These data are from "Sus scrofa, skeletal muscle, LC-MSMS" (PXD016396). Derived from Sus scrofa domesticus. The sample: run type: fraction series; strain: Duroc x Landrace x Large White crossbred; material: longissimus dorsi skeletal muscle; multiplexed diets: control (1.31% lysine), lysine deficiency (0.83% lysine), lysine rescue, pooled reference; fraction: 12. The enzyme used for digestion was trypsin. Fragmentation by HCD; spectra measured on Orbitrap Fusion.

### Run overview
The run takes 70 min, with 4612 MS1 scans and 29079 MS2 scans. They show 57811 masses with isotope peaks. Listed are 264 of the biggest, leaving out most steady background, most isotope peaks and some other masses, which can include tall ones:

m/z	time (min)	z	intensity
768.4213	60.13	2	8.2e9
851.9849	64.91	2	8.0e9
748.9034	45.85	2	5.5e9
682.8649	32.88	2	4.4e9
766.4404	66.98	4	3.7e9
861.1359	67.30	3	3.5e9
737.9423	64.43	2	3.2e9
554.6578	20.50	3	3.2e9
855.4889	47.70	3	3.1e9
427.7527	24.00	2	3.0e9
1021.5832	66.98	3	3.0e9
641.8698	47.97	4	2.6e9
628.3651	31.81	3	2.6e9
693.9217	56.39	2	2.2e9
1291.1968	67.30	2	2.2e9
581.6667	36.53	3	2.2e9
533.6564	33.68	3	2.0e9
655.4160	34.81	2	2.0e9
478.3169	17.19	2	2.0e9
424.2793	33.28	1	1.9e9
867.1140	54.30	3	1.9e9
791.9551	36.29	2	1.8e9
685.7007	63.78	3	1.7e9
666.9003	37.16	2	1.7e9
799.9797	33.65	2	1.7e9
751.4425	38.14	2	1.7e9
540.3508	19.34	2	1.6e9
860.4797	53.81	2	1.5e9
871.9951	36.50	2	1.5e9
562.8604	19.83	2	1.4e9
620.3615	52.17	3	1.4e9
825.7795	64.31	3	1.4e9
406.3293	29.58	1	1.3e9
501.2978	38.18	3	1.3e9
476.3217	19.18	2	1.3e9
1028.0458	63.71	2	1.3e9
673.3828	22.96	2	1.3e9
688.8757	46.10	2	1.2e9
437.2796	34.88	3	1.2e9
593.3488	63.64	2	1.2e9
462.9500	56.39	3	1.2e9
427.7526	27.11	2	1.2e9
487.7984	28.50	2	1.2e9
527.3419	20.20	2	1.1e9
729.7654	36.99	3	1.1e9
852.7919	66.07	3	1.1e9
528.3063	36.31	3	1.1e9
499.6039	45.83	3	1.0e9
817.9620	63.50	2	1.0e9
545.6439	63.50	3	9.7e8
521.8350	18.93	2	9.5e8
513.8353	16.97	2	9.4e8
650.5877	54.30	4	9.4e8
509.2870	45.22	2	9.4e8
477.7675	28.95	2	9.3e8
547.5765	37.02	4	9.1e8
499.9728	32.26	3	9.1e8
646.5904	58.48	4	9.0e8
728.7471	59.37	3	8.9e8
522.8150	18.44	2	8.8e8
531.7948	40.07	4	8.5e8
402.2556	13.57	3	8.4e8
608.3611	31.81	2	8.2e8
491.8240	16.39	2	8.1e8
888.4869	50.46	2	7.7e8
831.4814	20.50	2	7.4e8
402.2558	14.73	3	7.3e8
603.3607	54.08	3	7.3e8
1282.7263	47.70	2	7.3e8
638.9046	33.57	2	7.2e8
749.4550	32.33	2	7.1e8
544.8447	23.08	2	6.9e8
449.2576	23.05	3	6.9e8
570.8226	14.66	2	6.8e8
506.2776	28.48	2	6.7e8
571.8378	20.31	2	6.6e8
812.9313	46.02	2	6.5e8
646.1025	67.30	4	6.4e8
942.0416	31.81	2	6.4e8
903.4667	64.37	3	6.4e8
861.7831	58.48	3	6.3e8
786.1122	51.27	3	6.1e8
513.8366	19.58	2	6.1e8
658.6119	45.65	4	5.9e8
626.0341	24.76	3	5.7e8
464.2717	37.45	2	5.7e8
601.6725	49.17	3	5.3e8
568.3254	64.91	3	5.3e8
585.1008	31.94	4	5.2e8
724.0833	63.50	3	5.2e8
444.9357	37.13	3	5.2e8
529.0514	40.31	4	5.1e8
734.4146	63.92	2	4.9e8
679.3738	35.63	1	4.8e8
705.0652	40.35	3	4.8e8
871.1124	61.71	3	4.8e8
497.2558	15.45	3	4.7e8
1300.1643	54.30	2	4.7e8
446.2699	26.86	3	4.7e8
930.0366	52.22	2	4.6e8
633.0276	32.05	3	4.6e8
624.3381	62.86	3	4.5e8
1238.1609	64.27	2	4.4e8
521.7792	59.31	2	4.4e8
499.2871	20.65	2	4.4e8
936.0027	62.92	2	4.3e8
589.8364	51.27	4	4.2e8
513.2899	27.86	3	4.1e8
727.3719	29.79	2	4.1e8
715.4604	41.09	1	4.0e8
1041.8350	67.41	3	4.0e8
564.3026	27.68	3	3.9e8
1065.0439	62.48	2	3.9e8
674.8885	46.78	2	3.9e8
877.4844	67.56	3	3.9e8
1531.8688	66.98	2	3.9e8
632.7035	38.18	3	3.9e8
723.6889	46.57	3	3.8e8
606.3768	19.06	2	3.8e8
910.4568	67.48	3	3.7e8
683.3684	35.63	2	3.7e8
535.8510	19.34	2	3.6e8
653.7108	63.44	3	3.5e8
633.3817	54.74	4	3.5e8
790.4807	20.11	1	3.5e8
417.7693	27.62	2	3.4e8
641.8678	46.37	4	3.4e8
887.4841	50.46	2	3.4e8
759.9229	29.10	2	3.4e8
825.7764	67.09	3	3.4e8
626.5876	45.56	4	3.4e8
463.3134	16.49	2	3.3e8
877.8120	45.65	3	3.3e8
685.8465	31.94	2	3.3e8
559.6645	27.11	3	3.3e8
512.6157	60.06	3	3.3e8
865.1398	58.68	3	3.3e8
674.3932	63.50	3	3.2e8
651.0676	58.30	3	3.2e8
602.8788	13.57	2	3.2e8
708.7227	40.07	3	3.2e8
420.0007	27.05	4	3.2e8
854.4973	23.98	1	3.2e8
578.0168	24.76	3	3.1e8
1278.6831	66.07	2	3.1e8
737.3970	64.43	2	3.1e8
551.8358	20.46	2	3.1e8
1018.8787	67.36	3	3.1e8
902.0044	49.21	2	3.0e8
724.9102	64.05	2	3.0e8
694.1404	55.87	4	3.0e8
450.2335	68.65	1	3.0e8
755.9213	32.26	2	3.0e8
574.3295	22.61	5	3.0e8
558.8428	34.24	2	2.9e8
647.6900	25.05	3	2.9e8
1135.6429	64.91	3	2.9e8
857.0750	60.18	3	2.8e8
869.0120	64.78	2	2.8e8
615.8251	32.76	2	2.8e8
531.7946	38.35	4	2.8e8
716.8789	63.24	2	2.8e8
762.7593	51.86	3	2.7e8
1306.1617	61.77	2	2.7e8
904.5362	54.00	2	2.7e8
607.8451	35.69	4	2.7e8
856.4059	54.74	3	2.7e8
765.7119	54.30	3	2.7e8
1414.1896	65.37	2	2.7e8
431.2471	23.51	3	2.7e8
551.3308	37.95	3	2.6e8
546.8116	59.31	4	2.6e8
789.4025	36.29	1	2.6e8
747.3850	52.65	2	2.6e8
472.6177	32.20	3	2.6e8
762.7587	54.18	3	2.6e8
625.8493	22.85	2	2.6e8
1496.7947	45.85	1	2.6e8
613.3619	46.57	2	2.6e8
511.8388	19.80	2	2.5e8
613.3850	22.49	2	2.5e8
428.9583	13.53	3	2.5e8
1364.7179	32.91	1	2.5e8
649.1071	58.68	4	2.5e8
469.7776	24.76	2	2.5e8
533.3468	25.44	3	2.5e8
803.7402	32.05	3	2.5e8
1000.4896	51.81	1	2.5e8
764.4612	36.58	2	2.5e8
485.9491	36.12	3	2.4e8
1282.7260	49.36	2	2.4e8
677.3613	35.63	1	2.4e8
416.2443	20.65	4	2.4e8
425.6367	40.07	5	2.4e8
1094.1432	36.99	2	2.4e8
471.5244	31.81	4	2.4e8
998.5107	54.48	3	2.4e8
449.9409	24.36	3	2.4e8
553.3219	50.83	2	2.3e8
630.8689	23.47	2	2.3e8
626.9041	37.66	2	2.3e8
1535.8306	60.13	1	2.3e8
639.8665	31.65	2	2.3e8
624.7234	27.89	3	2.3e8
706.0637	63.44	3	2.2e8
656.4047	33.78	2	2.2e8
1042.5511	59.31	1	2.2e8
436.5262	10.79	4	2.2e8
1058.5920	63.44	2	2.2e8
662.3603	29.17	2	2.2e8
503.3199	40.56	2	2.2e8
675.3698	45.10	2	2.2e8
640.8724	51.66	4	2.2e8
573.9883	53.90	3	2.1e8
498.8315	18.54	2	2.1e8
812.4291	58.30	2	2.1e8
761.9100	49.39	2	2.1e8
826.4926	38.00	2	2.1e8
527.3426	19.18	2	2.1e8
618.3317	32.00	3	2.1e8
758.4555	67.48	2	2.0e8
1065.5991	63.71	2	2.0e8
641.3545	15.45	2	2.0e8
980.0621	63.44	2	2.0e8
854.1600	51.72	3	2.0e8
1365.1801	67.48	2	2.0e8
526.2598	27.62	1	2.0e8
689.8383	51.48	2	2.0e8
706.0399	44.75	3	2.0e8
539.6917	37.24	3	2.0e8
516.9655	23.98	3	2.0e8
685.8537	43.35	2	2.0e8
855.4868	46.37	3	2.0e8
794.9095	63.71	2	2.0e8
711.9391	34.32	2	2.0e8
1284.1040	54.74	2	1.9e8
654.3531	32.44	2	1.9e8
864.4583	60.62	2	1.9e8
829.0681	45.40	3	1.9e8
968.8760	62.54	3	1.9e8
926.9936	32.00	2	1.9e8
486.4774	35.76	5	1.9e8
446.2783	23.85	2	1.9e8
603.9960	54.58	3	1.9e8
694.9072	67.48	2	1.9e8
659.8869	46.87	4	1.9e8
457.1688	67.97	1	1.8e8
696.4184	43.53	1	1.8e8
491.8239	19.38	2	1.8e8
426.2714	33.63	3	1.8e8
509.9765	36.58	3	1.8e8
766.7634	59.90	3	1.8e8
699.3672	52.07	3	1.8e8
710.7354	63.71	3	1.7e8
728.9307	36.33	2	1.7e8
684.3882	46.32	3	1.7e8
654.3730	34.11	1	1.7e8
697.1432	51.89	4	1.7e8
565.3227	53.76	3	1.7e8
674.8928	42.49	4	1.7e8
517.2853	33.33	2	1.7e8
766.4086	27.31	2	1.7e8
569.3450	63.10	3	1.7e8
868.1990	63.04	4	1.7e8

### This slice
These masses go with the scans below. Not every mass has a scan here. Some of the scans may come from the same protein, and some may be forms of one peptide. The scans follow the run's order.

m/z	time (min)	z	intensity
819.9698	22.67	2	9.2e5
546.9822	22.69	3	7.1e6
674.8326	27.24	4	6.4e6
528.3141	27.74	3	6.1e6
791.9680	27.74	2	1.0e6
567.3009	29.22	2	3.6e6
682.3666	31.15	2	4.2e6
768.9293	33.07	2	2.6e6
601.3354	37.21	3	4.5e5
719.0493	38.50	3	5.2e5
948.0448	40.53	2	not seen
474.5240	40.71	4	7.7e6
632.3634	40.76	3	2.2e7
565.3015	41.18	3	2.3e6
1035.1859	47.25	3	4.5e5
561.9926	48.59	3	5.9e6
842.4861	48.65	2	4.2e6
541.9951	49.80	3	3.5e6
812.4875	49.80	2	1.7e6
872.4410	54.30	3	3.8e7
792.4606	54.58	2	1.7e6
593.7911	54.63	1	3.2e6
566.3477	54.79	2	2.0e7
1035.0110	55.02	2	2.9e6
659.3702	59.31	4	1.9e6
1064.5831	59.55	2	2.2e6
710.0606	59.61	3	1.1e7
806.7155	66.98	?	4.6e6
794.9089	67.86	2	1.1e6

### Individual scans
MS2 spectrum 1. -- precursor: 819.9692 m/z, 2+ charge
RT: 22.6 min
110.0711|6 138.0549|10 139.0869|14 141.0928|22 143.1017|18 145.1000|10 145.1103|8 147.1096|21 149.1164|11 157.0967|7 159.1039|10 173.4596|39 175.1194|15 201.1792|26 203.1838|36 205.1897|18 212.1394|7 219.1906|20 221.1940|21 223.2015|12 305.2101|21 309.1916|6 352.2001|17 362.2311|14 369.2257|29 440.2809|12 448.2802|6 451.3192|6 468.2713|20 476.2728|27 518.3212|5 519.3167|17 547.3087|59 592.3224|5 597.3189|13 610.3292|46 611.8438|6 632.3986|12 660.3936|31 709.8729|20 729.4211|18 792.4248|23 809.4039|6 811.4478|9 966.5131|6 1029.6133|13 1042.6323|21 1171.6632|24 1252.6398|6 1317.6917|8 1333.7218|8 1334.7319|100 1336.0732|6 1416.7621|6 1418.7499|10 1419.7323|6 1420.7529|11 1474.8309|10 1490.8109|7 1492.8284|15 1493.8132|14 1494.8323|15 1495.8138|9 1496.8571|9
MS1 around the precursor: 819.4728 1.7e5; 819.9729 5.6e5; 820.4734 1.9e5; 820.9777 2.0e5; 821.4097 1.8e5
Ions assigned:
| m/z | ion |
|---|---|
| 610.3292 | y6 |
| 369.2257 | y3 |
| 1171.6632 | y8 |
| 1042.6323 | y7 |
| 305.2101 | cleaved tag |
| 468.2713 | b1 |
| 352.2001 | y3-NH3 |
| 175.1194 | y1 |
| 1029.6133 | b3 |
| 597.3189 | b2 |
| 440.2809 | a1 |
| 811.4478 | parent-NH3++ |
| 592.3224 | y6-H2O |
First choice: (itraq8)-YEK(itraq8)PGSPPR
Assignment confidence: 0.95
Lower-ranked matches: -

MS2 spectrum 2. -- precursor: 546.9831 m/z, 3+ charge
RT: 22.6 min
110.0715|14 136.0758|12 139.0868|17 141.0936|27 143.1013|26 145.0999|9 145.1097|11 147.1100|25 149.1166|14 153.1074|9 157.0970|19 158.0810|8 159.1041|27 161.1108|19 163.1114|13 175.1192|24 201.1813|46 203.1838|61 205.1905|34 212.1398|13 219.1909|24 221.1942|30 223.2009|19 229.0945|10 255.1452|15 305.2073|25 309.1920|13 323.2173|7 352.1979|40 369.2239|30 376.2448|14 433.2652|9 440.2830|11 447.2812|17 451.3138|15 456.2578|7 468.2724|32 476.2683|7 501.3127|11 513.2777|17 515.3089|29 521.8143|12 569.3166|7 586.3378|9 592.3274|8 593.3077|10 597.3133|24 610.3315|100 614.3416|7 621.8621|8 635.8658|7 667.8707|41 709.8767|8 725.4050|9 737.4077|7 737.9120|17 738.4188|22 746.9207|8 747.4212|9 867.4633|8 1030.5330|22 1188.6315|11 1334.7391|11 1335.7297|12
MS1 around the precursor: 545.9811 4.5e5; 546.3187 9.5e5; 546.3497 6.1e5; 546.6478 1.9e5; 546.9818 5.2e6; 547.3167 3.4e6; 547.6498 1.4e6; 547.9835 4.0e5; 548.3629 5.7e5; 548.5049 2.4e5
Same neutral mass as scan 1, at another charge and at about the same time. The peaks in common include scan 1's b1, b2, y1, y3 and y6.
Ions assigned:
| m/z | ion |
|---|---|
| 610.3315 | y6 |
| 352.1979 | y3-NH3 |
| 468.2724 | b1 |
| 369.2239 | y3 |
| 515.3089 | b3++ |
| 175.1192 | y1 |
| 597.3133 | b2 |
| 513.2777 | y5 |
| 255.1452 | y2-NH3 |
| 136.0758 | imm. Y |
| 521.8143 | y7++ |
| 440.2830 | a1 |
| 593.3077 | y6-NH3 |
| 586.3378 | y8++ |
| 592.3274 | y6-H2O |
| 569.3166 | a2 |
| 635.8658 | b6++ |
| 456.2578 | y4 |
First choice: (itraq8)-YEK(itraq8)PGSPPR
Assignment confidence: 0.99
Lower-ranked matches: -

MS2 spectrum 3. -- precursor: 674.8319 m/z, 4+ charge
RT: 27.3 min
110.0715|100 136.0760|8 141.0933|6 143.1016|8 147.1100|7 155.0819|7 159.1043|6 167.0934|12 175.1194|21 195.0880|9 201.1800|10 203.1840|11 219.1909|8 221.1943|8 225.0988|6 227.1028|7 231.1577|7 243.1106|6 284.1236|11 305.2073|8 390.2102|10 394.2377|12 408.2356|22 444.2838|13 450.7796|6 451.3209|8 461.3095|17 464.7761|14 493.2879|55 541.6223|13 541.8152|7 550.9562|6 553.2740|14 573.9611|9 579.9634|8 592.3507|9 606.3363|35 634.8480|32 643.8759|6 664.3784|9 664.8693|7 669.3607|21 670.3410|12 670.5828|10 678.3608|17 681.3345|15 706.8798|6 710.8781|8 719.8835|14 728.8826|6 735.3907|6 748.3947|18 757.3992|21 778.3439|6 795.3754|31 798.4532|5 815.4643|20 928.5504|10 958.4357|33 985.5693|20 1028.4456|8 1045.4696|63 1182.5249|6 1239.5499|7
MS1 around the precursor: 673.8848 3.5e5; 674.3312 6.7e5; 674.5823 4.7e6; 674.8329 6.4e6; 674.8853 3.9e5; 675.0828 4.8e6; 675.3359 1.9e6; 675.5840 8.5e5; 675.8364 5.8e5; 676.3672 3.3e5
Ions assigned:
| m/z | ion |
|---|---|
| 110.0715 | imm. H |
| 1045.4696 | y8 |
| 493.2879 | b7++ |
| 606.3363 | b9++ |
| 958.4357 | y7 |
| 634.8480 | b10++ |
| 795.3754 | y6 |
| 408.2356 | b5++ |
| 175.1194 | y1 |
| 669.3607 | b11-H2O++ |
| 757.3992 | b13++ |
| 985.5693 | b7 |
| 815.4643 | b5 |
| 748.3947 | b13-H2O++ |
| 678.3608 | b11++ |
| 461.3095 | b1 |
| 681.3345 | y5 |
| 719.8835 | b12-H2O++ |
| 464.7761 | b6++ |
| 553.2740 | y4 |
| 167.0934 | internal-GH-CO |
| 284.1236 | internal-GPE |
| 928.5504 | b6 |
| 390.2102 | y3 |
| 195.0880 | internal-GH |
| 136.0760 | imm. Y |
| 579.9634 | b15+++ |
| 1028.4456 | y8-NH3 |
| 541.8152 | b8++ |
| 227.1028 | internal-PE |
| 231.1577 | b1++ |
| 155.0819 | internal-PG |
| 1239.5499 | y10 |
| 550.9562 | b14+++ |
| 728.8826 | b12++ |
| 225.0988 | internal-HS |
| 1182.5249 | y9 |
| 778.3439 | y6-NH3 |
First choice: (itraq8)-RPGAELGPEGSTGHSYNQYSQR picked at isotope +1
Assignment confidence: 0.99
Lower-ranked matches: -

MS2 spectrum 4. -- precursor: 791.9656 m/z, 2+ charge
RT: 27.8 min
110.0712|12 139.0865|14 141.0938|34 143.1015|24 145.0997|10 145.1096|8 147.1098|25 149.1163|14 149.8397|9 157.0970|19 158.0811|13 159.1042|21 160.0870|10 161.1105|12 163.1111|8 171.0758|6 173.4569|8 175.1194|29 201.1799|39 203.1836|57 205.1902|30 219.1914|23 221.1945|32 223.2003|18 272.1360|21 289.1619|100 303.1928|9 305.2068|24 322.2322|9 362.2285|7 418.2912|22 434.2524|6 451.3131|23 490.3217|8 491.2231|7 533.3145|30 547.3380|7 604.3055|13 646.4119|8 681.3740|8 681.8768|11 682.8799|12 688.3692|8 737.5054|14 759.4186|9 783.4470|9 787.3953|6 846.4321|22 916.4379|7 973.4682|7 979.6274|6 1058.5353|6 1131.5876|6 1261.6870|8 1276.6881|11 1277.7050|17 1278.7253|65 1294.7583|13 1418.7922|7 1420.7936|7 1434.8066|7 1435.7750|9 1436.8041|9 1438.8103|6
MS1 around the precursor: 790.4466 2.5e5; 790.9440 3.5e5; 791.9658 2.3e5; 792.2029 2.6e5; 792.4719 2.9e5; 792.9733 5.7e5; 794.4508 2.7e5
Ions assigned:
| m/z | ion |
|---|---|
| 289.1619 | y2 |
| 175.1194 | y1 |
| 846.4321 | y7 |
| 272.1360 | y2-NH3 |
| 737.5054 | b1 |
| 604.3055 | y5 |
| 1294.7583 | b6 |
| 783.4470 | parent-NH3++ |
| 491.2231 | y4 |
| 979.6274 | b3 |
First choice: (itraq8)-K(itraq8)LELSDNR
Assignment confidence: 0.95
Lower-ranked matches: -

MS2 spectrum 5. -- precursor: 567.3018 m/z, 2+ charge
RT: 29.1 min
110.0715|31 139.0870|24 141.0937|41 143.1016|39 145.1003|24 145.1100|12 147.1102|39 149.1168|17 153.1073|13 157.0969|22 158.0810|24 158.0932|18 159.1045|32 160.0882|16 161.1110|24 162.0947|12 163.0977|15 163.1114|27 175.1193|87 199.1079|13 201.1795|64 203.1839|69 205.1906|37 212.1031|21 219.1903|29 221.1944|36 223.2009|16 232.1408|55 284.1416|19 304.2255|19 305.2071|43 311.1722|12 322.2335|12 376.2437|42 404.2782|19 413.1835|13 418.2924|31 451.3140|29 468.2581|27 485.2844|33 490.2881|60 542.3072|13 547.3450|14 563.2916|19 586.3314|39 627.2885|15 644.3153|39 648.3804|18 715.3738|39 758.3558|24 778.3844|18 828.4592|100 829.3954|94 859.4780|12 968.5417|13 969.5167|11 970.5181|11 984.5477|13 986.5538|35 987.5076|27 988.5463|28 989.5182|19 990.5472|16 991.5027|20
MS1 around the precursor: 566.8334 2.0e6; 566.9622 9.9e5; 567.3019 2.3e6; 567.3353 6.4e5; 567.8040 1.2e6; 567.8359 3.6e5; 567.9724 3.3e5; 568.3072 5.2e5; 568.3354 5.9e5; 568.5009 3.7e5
Ions assigned:
| m/z | ion |
|---|---|
| 175.1193 | y1 |
| 490.2881 | b2 |
| 232.1408 | y2 |
| 376.2437 | b1 |
| 644.3153 | y5 |
| 758.3558 | y6 |
| 158.0932 | y1-NH3 |
| 627.2885 | y5-NH3 |
First choice: (itraq8)-ANPWEGR
Assignment confidence: 0.90
Lower-ranked matches: -

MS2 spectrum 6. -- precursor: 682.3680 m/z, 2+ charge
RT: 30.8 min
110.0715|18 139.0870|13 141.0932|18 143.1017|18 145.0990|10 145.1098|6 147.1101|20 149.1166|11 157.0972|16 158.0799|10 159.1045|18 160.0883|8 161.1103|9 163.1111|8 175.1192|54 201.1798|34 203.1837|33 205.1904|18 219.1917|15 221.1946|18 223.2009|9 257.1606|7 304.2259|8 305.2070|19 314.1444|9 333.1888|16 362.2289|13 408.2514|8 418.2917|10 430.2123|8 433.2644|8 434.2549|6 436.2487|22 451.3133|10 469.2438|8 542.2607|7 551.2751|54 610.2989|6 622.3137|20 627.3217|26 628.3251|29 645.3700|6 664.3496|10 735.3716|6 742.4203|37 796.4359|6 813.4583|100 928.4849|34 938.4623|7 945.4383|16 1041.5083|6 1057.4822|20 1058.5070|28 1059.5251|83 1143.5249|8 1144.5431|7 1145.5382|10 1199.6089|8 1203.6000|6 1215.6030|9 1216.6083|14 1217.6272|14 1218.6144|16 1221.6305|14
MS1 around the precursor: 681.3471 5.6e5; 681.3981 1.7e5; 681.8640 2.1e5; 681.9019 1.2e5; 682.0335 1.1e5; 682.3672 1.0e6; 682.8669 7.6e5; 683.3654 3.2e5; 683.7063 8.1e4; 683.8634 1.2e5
Ions assigned:
| m/z | ion |
|---|---|
| 813.4583 | y9 |
| 175.1192 | y1 |
| 551.2751 | b2 |
| 742.4203 | y8 |
| 928.4849 | y10 |
| 436.2487 | b1 |
| 622.3137 | b3 |
| 469.2438 | internal-PASAAA |
| 408.2514 | a1 |
| 257.1606 | y2-NH3 |
| 645.3700 | y7 |
| 796.4359 | y9-NH3 |
First choice: (itraq8)-MDAPASAAAVR
Assignment confidence: 0.99
Lower-ranked matches: -

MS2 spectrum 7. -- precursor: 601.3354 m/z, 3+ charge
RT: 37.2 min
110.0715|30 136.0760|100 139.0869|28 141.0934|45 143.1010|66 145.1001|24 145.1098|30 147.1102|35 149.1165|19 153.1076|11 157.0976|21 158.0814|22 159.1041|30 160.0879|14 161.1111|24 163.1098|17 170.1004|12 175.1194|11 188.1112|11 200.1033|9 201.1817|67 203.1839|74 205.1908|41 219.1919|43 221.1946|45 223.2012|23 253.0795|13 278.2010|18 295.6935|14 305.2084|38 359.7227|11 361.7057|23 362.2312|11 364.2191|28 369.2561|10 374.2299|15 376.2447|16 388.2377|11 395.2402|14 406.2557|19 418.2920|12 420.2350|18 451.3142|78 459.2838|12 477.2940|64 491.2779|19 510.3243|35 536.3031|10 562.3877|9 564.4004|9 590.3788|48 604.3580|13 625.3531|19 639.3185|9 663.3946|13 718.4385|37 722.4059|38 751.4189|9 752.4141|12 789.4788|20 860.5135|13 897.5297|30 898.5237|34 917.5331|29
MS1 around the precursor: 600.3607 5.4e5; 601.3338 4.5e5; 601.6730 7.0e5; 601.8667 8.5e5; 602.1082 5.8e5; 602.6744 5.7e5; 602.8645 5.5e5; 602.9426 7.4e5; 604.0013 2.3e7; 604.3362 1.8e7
Ions assigned: none made
First choice: unknown

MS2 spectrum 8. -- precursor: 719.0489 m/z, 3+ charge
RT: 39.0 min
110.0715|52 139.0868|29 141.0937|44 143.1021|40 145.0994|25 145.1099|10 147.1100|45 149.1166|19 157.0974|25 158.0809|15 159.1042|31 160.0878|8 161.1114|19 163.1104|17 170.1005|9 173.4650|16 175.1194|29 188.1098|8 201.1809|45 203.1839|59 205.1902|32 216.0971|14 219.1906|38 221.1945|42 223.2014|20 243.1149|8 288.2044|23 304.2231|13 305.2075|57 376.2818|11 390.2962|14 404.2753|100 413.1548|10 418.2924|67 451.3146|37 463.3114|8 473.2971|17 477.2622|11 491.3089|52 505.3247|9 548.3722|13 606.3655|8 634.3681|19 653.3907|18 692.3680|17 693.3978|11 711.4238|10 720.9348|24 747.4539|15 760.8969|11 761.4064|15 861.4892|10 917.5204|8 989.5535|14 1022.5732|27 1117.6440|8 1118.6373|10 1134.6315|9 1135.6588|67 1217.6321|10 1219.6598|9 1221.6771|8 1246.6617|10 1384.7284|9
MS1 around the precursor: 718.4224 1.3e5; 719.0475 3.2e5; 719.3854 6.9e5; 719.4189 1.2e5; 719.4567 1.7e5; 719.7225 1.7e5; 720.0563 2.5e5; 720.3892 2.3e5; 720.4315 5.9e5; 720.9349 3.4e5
Ions assigned: none made
First choice: no reliable match

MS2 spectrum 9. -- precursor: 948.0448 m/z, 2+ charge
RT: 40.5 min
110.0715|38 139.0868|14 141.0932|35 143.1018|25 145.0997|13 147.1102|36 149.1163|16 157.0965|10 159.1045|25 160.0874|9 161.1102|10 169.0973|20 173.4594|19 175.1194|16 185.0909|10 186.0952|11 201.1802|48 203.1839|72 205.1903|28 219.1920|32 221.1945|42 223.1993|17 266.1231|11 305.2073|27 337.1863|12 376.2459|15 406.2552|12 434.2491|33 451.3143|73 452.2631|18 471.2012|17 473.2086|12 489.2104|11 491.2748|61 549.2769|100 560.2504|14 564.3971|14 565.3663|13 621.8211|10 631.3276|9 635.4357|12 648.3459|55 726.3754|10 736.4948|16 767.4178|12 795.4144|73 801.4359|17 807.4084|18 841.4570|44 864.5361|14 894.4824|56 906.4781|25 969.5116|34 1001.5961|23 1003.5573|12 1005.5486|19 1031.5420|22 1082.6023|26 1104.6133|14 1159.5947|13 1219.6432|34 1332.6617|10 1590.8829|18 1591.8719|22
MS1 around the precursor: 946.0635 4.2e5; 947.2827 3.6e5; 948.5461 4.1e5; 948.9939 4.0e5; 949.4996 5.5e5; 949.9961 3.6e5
Ions assigned:
| m/z | ion |
|---|---|
| 549.2769 | b2 |
| 451.3143 | y1 |
| 795.4144 | b4 |
| 894.4824 | b5 |
| 648.3459 | b3 |
| 110.0715 | imm. H |
| 434.2491 | b1 |
| 305.2073 | cleaved tag |
| 1001.5961 | y6 |
| 1031.5420 | b6 |
| 564.3971 | y2 |
| 864.5361 | y5 |
| 1159.5947 | b7 |
| 635.4357 | y3 |
| 767.4178 | a4 |
| 406.2552 | a1 |
| 621.8211 | b8-H2O++ |
First choice: (itraq8)-EDVFVHQTAIK(itraq8)
Assignment confidence: 0.99
Lower-ranked matches: -

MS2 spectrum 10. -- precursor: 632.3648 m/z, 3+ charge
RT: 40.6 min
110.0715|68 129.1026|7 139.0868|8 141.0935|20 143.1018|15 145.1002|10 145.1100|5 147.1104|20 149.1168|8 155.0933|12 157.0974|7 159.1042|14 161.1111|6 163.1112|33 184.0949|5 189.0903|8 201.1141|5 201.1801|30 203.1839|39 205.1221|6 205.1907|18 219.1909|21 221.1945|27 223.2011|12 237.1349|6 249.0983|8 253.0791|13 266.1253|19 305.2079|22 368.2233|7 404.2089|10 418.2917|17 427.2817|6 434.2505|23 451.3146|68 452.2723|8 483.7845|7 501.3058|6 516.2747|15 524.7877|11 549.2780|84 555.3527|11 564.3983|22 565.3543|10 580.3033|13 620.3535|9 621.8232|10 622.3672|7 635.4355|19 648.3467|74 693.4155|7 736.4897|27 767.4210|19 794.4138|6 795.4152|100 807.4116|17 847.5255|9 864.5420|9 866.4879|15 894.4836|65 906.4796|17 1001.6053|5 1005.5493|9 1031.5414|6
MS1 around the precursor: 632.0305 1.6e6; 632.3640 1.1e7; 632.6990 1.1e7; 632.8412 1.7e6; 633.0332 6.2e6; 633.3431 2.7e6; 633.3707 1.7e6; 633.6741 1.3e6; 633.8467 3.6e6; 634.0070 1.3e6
The same neutral mass as scan 9, in a different charge state and at about the same time. The peaks in common include that scan's b4, b5, b6, y1, y2, y3, y5 and y6.
Ions assigned:
| m/z | ion |
|---|---|
| 795.4152 | b4 |
| 549.2780 | b2 |
| 648.3467 | b3 |
| 110.0715 | imm. H |
| 451.3146 | y1 |
| 894.4836 | b5 |
| 736.4897 | y4 |
| 434.2505 | b1 |
| 564.3983 | y2 |
| 635.4355 | y3 |
| 266.1253 | internal-HQ |
| 767.4210 | a4 |
| 516.2747 | b6++ |
| 866.4879 | a5 |
| 580.3033 | b7++ |
| 621.8232 | b8-H2O++ |
| 864.5420 | y5 |
| 620.3535 | a3 |
| 237.1349 | internal-VH |
| 501.3058 | y6++ |
| 1031.5414 | b6 |
| 1001.6053 | y6 |
First choice: (itraq8)-EDVFVHQTAIK(itraq8)
Assignment confidence: 0.99
Lower-ranked matches: -

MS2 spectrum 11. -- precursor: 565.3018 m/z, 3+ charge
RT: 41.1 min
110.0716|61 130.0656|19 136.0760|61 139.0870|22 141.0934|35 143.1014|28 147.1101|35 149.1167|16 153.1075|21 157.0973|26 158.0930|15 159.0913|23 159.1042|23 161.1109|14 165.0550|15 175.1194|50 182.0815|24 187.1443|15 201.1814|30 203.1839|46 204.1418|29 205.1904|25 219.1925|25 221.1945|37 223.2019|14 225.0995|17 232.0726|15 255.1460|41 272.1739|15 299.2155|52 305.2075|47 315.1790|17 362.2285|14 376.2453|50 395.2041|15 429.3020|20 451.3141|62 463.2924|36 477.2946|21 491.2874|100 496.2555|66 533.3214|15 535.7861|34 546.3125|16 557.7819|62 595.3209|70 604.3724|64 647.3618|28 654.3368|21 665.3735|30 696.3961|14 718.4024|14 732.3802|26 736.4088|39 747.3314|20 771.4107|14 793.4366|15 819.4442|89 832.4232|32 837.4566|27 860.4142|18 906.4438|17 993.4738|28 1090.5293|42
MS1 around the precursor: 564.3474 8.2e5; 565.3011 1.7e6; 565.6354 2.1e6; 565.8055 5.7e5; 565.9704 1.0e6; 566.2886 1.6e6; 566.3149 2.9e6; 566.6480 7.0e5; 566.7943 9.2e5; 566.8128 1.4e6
Ions assigned:
| m/z | ion |
|---|---|
| 491.2874 | b1 |
| 595.3209 | y5 |
| 496.2555 | y4 |
| 604.3724 | b2 |
| 136.0760 | imm. Y |
| 110.0716 | imm. H |
| 175.1194 | y1 |
| 1090.5293 | y10 |
| 463.2924 | a1 |
| 993.4738 | y9 |
| 732.3802 | y6 |
| 159.0913 | imm. W |
| 906.4438 | y8 |
| 158.0930 | y1-NH3 |
| 395.2041 | y3 |
First choice: (itraq8)-WLPSSSHVTGYR
Assignment confidence: 0.99
Lower-ranked matches: -

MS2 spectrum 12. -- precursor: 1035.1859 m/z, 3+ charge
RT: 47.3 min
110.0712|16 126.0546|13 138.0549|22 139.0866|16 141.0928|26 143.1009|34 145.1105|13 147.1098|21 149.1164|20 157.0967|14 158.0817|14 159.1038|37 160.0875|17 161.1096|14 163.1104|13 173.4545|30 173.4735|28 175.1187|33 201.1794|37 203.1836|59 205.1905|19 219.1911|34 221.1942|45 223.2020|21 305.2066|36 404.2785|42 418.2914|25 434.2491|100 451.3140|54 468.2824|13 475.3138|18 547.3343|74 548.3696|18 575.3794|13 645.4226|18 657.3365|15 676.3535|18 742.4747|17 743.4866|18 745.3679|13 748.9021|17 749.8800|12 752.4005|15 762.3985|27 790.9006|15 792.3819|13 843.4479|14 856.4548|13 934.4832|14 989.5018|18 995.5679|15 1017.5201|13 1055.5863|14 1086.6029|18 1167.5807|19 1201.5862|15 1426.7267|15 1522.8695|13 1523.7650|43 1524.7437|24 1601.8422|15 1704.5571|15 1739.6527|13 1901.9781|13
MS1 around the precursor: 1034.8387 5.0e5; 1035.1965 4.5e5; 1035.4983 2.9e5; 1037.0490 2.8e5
Ions assigned: none made
First choice: unknown

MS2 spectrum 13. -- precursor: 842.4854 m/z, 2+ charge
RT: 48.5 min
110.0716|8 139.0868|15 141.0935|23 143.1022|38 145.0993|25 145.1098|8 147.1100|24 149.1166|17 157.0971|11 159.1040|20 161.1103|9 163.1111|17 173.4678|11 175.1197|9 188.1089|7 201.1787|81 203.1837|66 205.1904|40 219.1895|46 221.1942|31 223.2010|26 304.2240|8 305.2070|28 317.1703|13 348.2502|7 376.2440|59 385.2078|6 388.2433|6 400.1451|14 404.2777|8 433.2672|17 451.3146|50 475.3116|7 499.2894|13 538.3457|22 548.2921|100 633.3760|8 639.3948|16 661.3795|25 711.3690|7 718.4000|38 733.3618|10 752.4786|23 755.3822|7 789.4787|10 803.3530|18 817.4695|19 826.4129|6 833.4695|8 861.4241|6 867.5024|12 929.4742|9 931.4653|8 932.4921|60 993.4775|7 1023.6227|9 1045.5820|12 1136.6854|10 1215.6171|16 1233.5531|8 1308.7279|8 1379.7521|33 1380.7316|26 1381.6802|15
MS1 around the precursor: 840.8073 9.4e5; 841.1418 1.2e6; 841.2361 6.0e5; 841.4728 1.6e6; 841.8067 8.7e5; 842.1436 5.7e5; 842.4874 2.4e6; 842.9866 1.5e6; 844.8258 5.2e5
Ions assigned:
| m/z | ion |
|---|---|
| 548.2921 | b3 |
| 932.4921 | b7 |
| 376.2440 | b1 |
| 451.3146 | y1 |
| 718.4000 | b5 |
| 661.3795 | b4 |
| 752.4786 | y4 |
| 538.3457 | y2 |
| 817.4695 | b6 |
| 433.2672 | b2 |
| 639.3948 | y3 |
| 867.5024 | y5 |
| 1045.5820 | b8 |
| 1136.6854 | y8 |
| 789.4787 | a6 |
| 833.4695 | parent-H2O++ |
| 1308.7279 | y10 |
| 348.2502 | a1 |
| 385.2078 | internal-DLGV |
First choice: (itraq8)-AGDLGVDLTSK(itraq8)
Assignment confidence: 0.99
Lower-ranked matches: -

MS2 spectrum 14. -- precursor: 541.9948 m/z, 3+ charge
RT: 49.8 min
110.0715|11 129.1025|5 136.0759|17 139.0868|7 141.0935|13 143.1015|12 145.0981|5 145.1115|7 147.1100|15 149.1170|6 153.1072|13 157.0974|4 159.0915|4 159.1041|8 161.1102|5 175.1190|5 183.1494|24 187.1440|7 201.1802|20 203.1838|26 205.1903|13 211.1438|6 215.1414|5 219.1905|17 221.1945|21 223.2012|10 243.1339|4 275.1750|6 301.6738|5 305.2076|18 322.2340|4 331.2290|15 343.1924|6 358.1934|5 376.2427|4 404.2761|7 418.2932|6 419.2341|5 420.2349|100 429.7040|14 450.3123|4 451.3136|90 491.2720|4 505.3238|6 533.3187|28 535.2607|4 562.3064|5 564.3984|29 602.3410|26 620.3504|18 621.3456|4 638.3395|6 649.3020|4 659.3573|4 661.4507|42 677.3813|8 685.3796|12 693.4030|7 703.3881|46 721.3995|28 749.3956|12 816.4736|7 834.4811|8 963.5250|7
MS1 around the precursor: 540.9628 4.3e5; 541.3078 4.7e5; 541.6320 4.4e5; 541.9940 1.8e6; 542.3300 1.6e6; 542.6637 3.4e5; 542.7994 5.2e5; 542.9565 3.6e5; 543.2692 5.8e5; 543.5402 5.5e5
Ions assigned:
| m/z | ion |
|---|---|
| 420.2349 | b1 |
| 451.3136 | y1 |
| 703.3881 | b4-H2O |
| 661.4507 | y3 |
| 564.3984 | y2 |
| 533.3187 | b2 |
| 721.3995 | b4 |
| 602.3410 | b3-H2O |
| 183.1494 | internal-PL-CO |
| 305.2076 | cleaved tag |
| 620.3504 | b3 |
| 331.2290 | y3++ |
| 834.4811 | b5 |
| 693.4030 | a4 |
| 816.4736 | b5-H2O |
| 963.5250 | b6 |
| 505.3238 | a2 |
| 211.1438 | internal-PL |
| 243.1339 | internal-LE |
First choice: (itraq8)-DISTLEPLK(itraq8)
Assignment confidence: 0.99
Lower-ranked matches: -

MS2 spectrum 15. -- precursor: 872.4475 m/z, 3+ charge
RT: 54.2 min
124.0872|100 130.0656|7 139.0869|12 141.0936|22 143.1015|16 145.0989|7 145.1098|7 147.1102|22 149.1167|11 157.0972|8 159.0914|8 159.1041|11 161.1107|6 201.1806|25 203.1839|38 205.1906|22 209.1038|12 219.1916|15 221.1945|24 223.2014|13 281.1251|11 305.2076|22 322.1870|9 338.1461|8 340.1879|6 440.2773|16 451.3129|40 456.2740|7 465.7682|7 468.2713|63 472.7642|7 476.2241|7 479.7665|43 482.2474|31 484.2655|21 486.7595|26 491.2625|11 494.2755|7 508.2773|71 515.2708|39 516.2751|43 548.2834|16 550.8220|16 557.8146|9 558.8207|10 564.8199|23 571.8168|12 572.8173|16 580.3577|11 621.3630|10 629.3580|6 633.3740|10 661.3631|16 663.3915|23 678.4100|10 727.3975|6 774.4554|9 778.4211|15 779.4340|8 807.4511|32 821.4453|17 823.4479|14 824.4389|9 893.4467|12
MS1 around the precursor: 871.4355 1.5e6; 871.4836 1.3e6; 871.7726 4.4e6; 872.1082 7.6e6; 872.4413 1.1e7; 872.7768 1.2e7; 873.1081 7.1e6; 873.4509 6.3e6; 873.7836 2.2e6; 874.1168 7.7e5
Ions assigned:
| m/z | ion |
|---|---|
| 468.2713 | b1 |
| 516.2751 | b6++ |
| 451.3129 | y1 |
| 807.4511 | b4 |
| 663.3915 | y3-CH4SO |
| 572.8173 | b7++ |
| 440.2773 | a1 |
| 778.4211 | y4-CH4SO |
| 893.4467 | y5-CH4SO |
| 580.3577 | y2 |
| 678.4100 | b3 |
| 159.0914 | imm. W |
| 340.1879 | internal-PIE |
| 629.3580 | b8++ |
| 727.3975 | y3 |
First choice: (itraq8)-YPIEHSIITNWDDM(ox)EK(itraq8)
Assignment confidence: 0.75
Lower-ranked matches: -

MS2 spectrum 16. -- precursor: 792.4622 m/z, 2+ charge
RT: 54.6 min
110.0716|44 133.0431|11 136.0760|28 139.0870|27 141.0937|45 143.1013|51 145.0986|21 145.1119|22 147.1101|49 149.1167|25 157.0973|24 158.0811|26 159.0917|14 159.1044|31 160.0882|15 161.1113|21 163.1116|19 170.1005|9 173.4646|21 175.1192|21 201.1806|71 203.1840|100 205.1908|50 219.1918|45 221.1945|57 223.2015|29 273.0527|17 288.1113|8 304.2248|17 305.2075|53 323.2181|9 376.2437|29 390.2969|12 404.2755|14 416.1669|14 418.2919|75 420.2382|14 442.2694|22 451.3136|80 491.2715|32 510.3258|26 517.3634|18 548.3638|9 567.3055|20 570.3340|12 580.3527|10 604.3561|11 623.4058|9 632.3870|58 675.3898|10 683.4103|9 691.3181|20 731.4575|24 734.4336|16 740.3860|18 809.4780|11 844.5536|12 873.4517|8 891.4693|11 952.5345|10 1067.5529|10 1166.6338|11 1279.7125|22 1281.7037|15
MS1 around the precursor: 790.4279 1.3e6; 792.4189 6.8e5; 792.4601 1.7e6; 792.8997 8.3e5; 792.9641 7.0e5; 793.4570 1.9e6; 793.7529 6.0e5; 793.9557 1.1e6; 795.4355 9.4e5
Ions assigned:
| m/z | ion |
|---|---|
| 451.3136 | y1 |
| 418.2919 | b1 |
| 632.3870 | b3 |
| 305.2075 | cleaved tag |
| 731.4575 | b4 |
| 517.3634 | b2 |
| 740.3860 | y3 |
| 844.5536 | b5 |
| 390.2969 | a1 |
| 1166.6338 | y7 |
| 133.0431 | imm. C(cam) |
| 580.3527 | y2 |
| 1067.5529 | y6 |
| 952.5345 | y5 |
First choice: (itraq8)-LVDVIC(cam)EK(itraq8)
Assignment confidence: 0.99
Lower-ranked matches: -

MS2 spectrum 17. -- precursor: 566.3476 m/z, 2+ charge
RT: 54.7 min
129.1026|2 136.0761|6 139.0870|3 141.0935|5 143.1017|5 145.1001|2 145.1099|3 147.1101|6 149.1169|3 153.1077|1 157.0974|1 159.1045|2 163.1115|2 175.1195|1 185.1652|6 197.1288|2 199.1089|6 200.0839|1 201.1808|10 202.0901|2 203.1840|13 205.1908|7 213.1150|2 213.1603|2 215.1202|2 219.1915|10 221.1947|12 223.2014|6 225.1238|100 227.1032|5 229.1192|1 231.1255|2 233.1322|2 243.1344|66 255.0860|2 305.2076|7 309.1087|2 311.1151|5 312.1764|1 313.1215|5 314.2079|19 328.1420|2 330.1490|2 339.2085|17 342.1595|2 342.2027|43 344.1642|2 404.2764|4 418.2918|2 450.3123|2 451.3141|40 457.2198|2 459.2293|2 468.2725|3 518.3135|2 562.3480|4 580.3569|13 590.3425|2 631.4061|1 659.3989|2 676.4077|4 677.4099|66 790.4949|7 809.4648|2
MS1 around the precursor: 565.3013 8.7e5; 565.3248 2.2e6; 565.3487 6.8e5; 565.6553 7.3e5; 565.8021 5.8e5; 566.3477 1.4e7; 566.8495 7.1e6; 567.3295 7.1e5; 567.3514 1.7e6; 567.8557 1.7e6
Ions assigned:
| m/z | ion |
|---|---|
| 225.1238 | b2-H2O |
| 677.4099 | y3 |
| 243.1344 | b2 |
| 342.2027 | b3 |
| 451.3141 | y1 |
| 314.2079 | a3 |
| 580.3569 | y2 |
| 790.4949 | y4 |
| 199.1089 | internal-PE-CO |
| 185.1652 | internal-LV-CO |
| 227.1032 | internal-PE |
| 562.3480 | y2-H2O |
| 213.1603 | internal-LV |
| 659.3989 | y3-H2O |
First choice: (ac)-SLVIPEK(itraq8)
Assignment confidence: 0.75
Lower-ranked matches: -

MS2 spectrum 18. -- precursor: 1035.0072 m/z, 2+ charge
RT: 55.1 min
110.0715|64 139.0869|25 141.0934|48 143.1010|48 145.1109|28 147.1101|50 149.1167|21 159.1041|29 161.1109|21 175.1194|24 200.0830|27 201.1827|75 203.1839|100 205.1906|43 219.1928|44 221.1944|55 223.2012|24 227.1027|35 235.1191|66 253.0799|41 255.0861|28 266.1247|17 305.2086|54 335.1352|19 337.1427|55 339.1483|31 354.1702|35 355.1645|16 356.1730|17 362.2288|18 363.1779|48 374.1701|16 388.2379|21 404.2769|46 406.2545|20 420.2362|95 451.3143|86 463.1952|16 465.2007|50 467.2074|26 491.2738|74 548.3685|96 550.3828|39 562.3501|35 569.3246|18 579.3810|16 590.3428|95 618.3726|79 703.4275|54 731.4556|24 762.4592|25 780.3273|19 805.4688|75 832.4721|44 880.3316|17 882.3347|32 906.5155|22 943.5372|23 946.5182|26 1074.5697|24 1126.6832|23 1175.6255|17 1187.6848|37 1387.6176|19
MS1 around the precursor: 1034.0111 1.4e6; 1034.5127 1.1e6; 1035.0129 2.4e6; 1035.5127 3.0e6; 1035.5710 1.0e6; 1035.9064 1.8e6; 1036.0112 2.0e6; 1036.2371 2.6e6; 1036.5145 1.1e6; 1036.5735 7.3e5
Ions assigned:
| m/z | ion |
|---|---|
| 175.1194 | y1 |
| 406.2545 | b1 |
| 1387.6176 | y13 |
| 569.3246 | b2 |
First choice: (itraq8)-TYLGSALVC(cam)TC(cam)YGGSR
Assignment confidence: 0.90
Lower-ranked matches: -

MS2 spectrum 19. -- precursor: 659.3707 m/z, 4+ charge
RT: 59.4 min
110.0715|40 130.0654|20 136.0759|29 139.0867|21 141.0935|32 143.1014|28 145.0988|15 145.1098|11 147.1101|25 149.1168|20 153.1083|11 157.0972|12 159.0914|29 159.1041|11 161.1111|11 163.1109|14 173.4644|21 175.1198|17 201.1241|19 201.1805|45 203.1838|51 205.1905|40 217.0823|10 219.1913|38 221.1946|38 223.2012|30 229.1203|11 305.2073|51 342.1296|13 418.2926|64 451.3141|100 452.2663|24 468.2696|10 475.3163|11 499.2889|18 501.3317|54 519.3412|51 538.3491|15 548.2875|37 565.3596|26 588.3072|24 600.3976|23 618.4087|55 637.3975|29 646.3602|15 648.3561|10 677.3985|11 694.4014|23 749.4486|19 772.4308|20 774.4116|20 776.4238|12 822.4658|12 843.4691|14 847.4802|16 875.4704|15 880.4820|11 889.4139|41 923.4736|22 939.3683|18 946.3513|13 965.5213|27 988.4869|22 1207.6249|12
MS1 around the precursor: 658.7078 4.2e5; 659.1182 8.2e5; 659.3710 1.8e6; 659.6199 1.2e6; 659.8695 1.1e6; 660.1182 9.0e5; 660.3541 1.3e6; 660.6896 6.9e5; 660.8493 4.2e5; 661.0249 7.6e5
Ions assigned:
| m/z | ion |
|---|---|
| 451.3141 | y1 |
| 418.2926 | b1 |
| 618.4087 | b3 |
| 501.3317 | b2-H2O |
| 519.3412 | b2 |
| 159.0914 | imm. W |
| 637.3975 | y2 |
| 965.5213 | b6 |
| 600.3976 | b3-H2O |
| 749.4486 | b4 |
| 880.4820 | y4 |
First choice: (itraq8)-LTVMTDLEDK(itraq8)NEWK(itraq8)
Assignment confidence: 0.99
Lower-ranked matches: -

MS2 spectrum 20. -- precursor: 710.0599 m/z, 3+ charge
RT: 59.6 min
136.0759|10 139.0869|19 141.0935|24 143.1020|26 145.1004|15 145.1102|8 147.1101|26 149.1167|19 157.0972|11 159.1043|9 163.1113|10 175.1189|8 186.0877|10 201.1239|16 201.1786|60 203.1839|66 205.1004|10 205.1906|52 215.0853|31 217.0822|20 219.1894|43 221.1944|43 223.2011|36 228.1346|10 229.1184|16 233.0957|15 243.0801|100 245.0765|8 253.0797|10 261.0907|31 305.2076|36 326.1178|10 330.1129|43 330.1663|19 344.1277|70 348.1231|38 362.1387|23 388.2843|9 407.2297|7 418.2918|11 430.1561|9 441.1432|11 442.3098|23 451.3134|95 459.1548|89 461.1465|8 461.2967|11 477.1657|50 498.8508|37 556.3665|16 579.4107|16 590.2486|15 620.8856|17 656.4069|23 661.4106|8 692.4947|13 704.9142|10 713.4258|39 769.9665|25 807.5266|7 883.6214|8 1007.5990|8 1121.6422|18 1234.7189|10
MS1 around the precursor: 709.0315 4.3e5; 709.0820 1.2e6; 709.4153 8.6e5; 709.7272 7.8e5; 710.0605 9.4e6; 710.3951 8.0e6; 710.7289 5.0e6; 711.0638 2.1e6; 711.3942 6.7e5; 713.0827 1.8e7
Ions assigned:
| m/z | ion |
|---|---|
| 243.0801 | b2-H2O |
| 451.3134 | y1 |
| 459.1548 | b4-H2O |
| 344.1277 | b3-H2O |
| 477.1657 | b4 |
| 330.1129 | internal-MTD-H2O |
| 713.4258 | y7++ |
| 348.1231 | internal-MTD |
| 498.8508 | y3++ |
| 261.0907 | b2 |
| 769.9665 | y8++ |
| 656.4069 | y6++ |
| 442.3098 | y2++ |
| 362.1387 | b3 |
| 217.0822 | internal-TD |
| 330.1663 | internal-TDL |
| 620.8856 | y5++ |
| 229.1184 | internal-DL |
| 556.3665 | y4++ |
| 201.1239 | internal-DL-CO |
| 590.2486 | b5 |
| 233.0957 | a2 |
| 228.1346 | internal-LN |
| 186.0877 | internal-NA |
| 704.9142 | y7-NH3++ |
| 430.1561 | internal-NAED |
| 245.0765 | internal-ED |
| 883.6214 | y2 |
First choice: (ac)-SMTDLLNAEDIK(itraq8)K(itraq8)
Assignment confidence: 0.99
Lower-ranked matches: -

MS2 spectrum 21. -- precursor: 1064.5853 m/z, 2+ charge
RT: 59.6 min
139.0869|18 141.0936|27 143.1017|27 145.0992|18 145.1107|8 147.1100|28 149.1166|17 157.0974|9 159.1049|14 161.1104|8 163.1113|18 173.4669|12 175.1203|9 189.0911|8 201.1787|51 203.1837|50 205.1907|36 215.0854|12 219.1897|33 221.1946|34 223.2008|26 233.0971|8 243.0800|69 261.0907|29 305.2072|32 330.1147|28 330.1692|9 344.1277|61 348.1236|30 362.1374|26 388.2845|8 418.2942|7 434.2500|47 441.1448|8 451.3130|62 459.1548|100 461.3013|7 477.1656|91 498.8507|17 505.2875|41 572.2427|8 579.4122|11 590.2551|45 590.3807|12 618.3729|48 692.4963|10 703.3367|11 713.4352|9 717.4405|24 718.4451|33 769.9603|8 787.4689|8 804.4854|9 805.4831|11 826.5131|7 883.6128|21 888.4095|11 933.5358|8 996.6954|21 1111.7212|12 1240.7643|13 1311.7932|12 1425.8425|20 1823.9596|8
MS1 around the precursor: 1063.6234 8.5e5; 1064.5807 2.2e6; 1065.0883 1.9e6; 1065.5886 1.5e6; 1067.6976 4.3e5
Same neutral mass as scan 20, at another charge and at about the same time. Recurring here: scan 20's b2, b3, b4, b5, y1, y2, y7++ and y8++.
Ions assigned:
| m/z | ion |
|---|---|
| 459.1548 | b4-H2O |
| 477.1656 | b4 |
| 243.0800 | b2-H2O |
| 451.3130 | y1 |
| 344.1277 | b3-H2O |
| 590.2551 | b5 |
| 348.1236 | internal-MTD |
| 261.0907 | b2 |
| 362.1374 | b3 |
| 996.6954 | y3 |
| 883.6128 | y2 |
| 1425.8425 | y7 |
| 1240.7643 | y5 |
| 1111.7212 | y4 |
| 1311.7932 | y6 |
| 703.3367 | b6 |
| 888.4095 | b8 |
| 713.4352 | y7++ |
| 769.9603 | y8++ |
| 572.2427 | b5-H2O |
| 233.0971 | a2 |
| 826.5131 | y9++ |
First choice: (ac)-SMTDLLNAEDIK(itraq8)K(itraq8)
Assignment confidence: 0.99
Lower-ranked matches: -

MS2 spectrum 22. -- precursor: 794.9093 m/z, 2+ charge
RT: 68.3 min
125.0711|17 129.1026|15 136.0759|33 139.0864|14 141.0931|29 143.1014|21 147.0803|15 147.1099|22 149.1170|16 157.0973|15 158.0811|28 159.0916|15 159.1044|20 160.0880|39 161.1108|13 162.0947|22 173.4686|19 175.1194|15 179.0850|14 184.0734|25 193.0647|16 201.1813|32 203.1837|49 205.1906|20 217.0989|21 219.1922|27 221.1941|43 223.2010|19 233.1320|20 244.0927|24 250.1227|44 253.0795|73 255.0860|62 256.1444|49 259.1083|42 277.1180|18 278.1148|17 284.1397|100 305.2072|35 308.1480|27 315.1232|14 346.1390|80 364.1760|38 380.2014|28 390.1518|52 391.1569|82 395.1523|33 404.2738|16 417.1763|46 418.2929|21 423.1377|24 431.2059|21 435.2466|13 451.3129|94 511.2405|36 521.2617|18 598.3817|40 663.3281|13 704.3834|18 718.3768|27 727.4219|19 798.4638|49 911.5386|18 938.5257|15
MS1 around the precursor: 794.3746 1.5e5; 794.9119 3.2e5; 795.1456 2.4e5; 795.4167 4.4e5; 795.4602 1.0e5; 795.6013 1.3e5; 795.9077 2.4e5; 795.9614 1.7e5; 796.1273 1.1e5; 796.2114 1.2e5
Ions assigned:
| m/z | ion |
|---|---|
| 451.3129 | y1 |
| 346.1390 | b3-H2O |
| 798.4638 | y4 |
| 417.1763 | b4-H2O |
| 259.1083 | b2-H2O |
| 598.3817 | y2 |
| 305.2072 | cleaved tag |
| 727.4219 | y3 |
| 911.5386 | y5 |
| 277.1180 | b2 |
First choice: (ac)-SFSADQIAEFK(itraq8)
Assignment confidence: 0.99
Lower-ranked matches: -

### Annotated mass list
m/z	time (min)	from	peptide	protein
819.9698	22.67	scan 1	(itraq8)-YEK(itraq8)PGSPPR	FN1
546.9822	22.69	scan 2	(itraq8)-YEK(itraq8)PGSPPR	FN1
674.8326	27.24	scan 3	(itraq8)-RPGAELGPEGSTGHSYNQYSQR picked at isotope +1	FN1
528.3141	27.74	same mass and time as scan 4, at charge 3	(itraq8)-K(itraq8)LELSDNR	Acidic leucine-rich nuclear phosphoprotein 32 family member (A0A8D0T8X4)
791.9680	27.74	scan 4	(itraq8)-K(itraq8)LELSDNR	Acidic leucine-rich nuclear phosphoprotein 32 family member (A0A8D0T8X4)
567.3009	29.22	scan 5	(itraq8)-ANPWEGR	AKR7A2
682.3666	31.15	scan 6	(itraq8)-MDAPASAAAVR	AKR7A2
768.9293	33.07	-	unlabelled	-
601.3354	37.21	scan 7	unlabelled	-
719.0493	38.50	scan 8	unlabelled	-
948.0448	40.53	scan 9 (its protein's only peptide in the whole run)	(itraq8)-EDVFVHQTAIK(itraq8)	YBX3 (rests on one peptide)
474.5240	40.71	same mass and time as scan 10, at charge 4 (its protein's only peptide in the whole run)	(itraq8)-EDVFVHQTAIK(itraq8)	YBX3 (rests on one peptide)
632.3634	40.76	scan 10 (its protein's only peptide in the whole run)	(itraq8)-EDVFVHQTAIK(itraq8)	YBX3 (rests on one peptide)
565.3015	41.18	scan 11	(itraq8)-WLPSSSHVTGYR	FN1
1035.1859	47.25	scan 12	unlabelled	-
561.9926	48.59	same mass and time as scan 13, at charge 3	(itraq8)-AGDLGVDLTSK(itraq8)	ETFB
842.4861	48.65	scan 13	(itraq8)-AGDLGVDLTSK(itraq8)	ETFB
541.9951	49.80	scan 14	(itraq8)-DISTLEPLK(itraq8)	Acidic leucine-rich nuclear phosphoprotein 32 family member (A0A8D0T8X4)
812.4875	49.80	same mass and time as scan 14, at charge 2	(itraq8)-DISTLEPLK(itraq8)	Acidic leucine-rich nuclear phosphoprotein 32 family member (A0A8D0T8X4)
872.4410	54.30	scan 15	(itraq8)-YPIEHSIITNWDDM(ox)EK(itraq8) (uncertain)	-
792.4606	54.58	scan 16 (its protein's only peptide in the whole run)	(itraq8)-LVDVIC(cam)EK(itraq8)	RAB3A (rests on one peptide)
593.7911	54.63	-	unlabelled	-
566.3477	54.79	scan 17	(ac)-SLVIPEK(itraq8) (uncertain)	RPS18, if the peptide is right
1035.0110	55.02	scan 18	(itraq8)-TYLGSALVC(cam)TC(cam)YGGSR	FN1
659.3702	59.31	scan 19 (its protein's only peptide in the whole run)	(itraq8)-LTVMTDLEDK(itraq8)NEWK(itraq8)	Lectin, mannose binding 2 (A0A8D2BUM3) (rests on one peptide)
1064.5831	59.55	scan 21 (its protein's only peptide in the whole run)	(ac)-SMTDLLNAEDIK(itraq8)K(itraq8)	PVALB (rests on one peptide)
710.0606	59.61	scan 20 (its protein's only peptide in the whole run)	(ac)-SMTDLLNAEDIK(itraq8)K(itraq8)	PVALB (rests on one peptide)
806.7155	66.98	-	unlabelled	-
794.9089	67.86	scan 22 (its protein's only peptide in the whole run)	(ac)-SFSADQIAEFK(itraq8)	Myosin light chain 1/3, skeletal muscle isoform (A0A8D1VUV7) (rests on one peptide)

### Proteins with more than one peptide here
- Scans 1, 2, 3, 11 and 18: 4 peptides of Fibronectin (FN1, A0A8D1VDG8). These scans cover residues 68-83, 1654-1665, 2029-2037 and 2427-2448 of its 2478 residues.
- Scans 4 and 14: 2 peptides of Acidic leucine-rich nuclear phosphoprotein 32 family member (A0A8D0T8X4). These scans cover residues 68-75 and 102-110 of its 270 residues.
- Scans 5 and 6: 2 peptides of Aldo-keto reductase family 7 member A2 (AKR7A2, A0A4X1W617). These scans cover residues 61-71 and 116-122 of its 369 residues.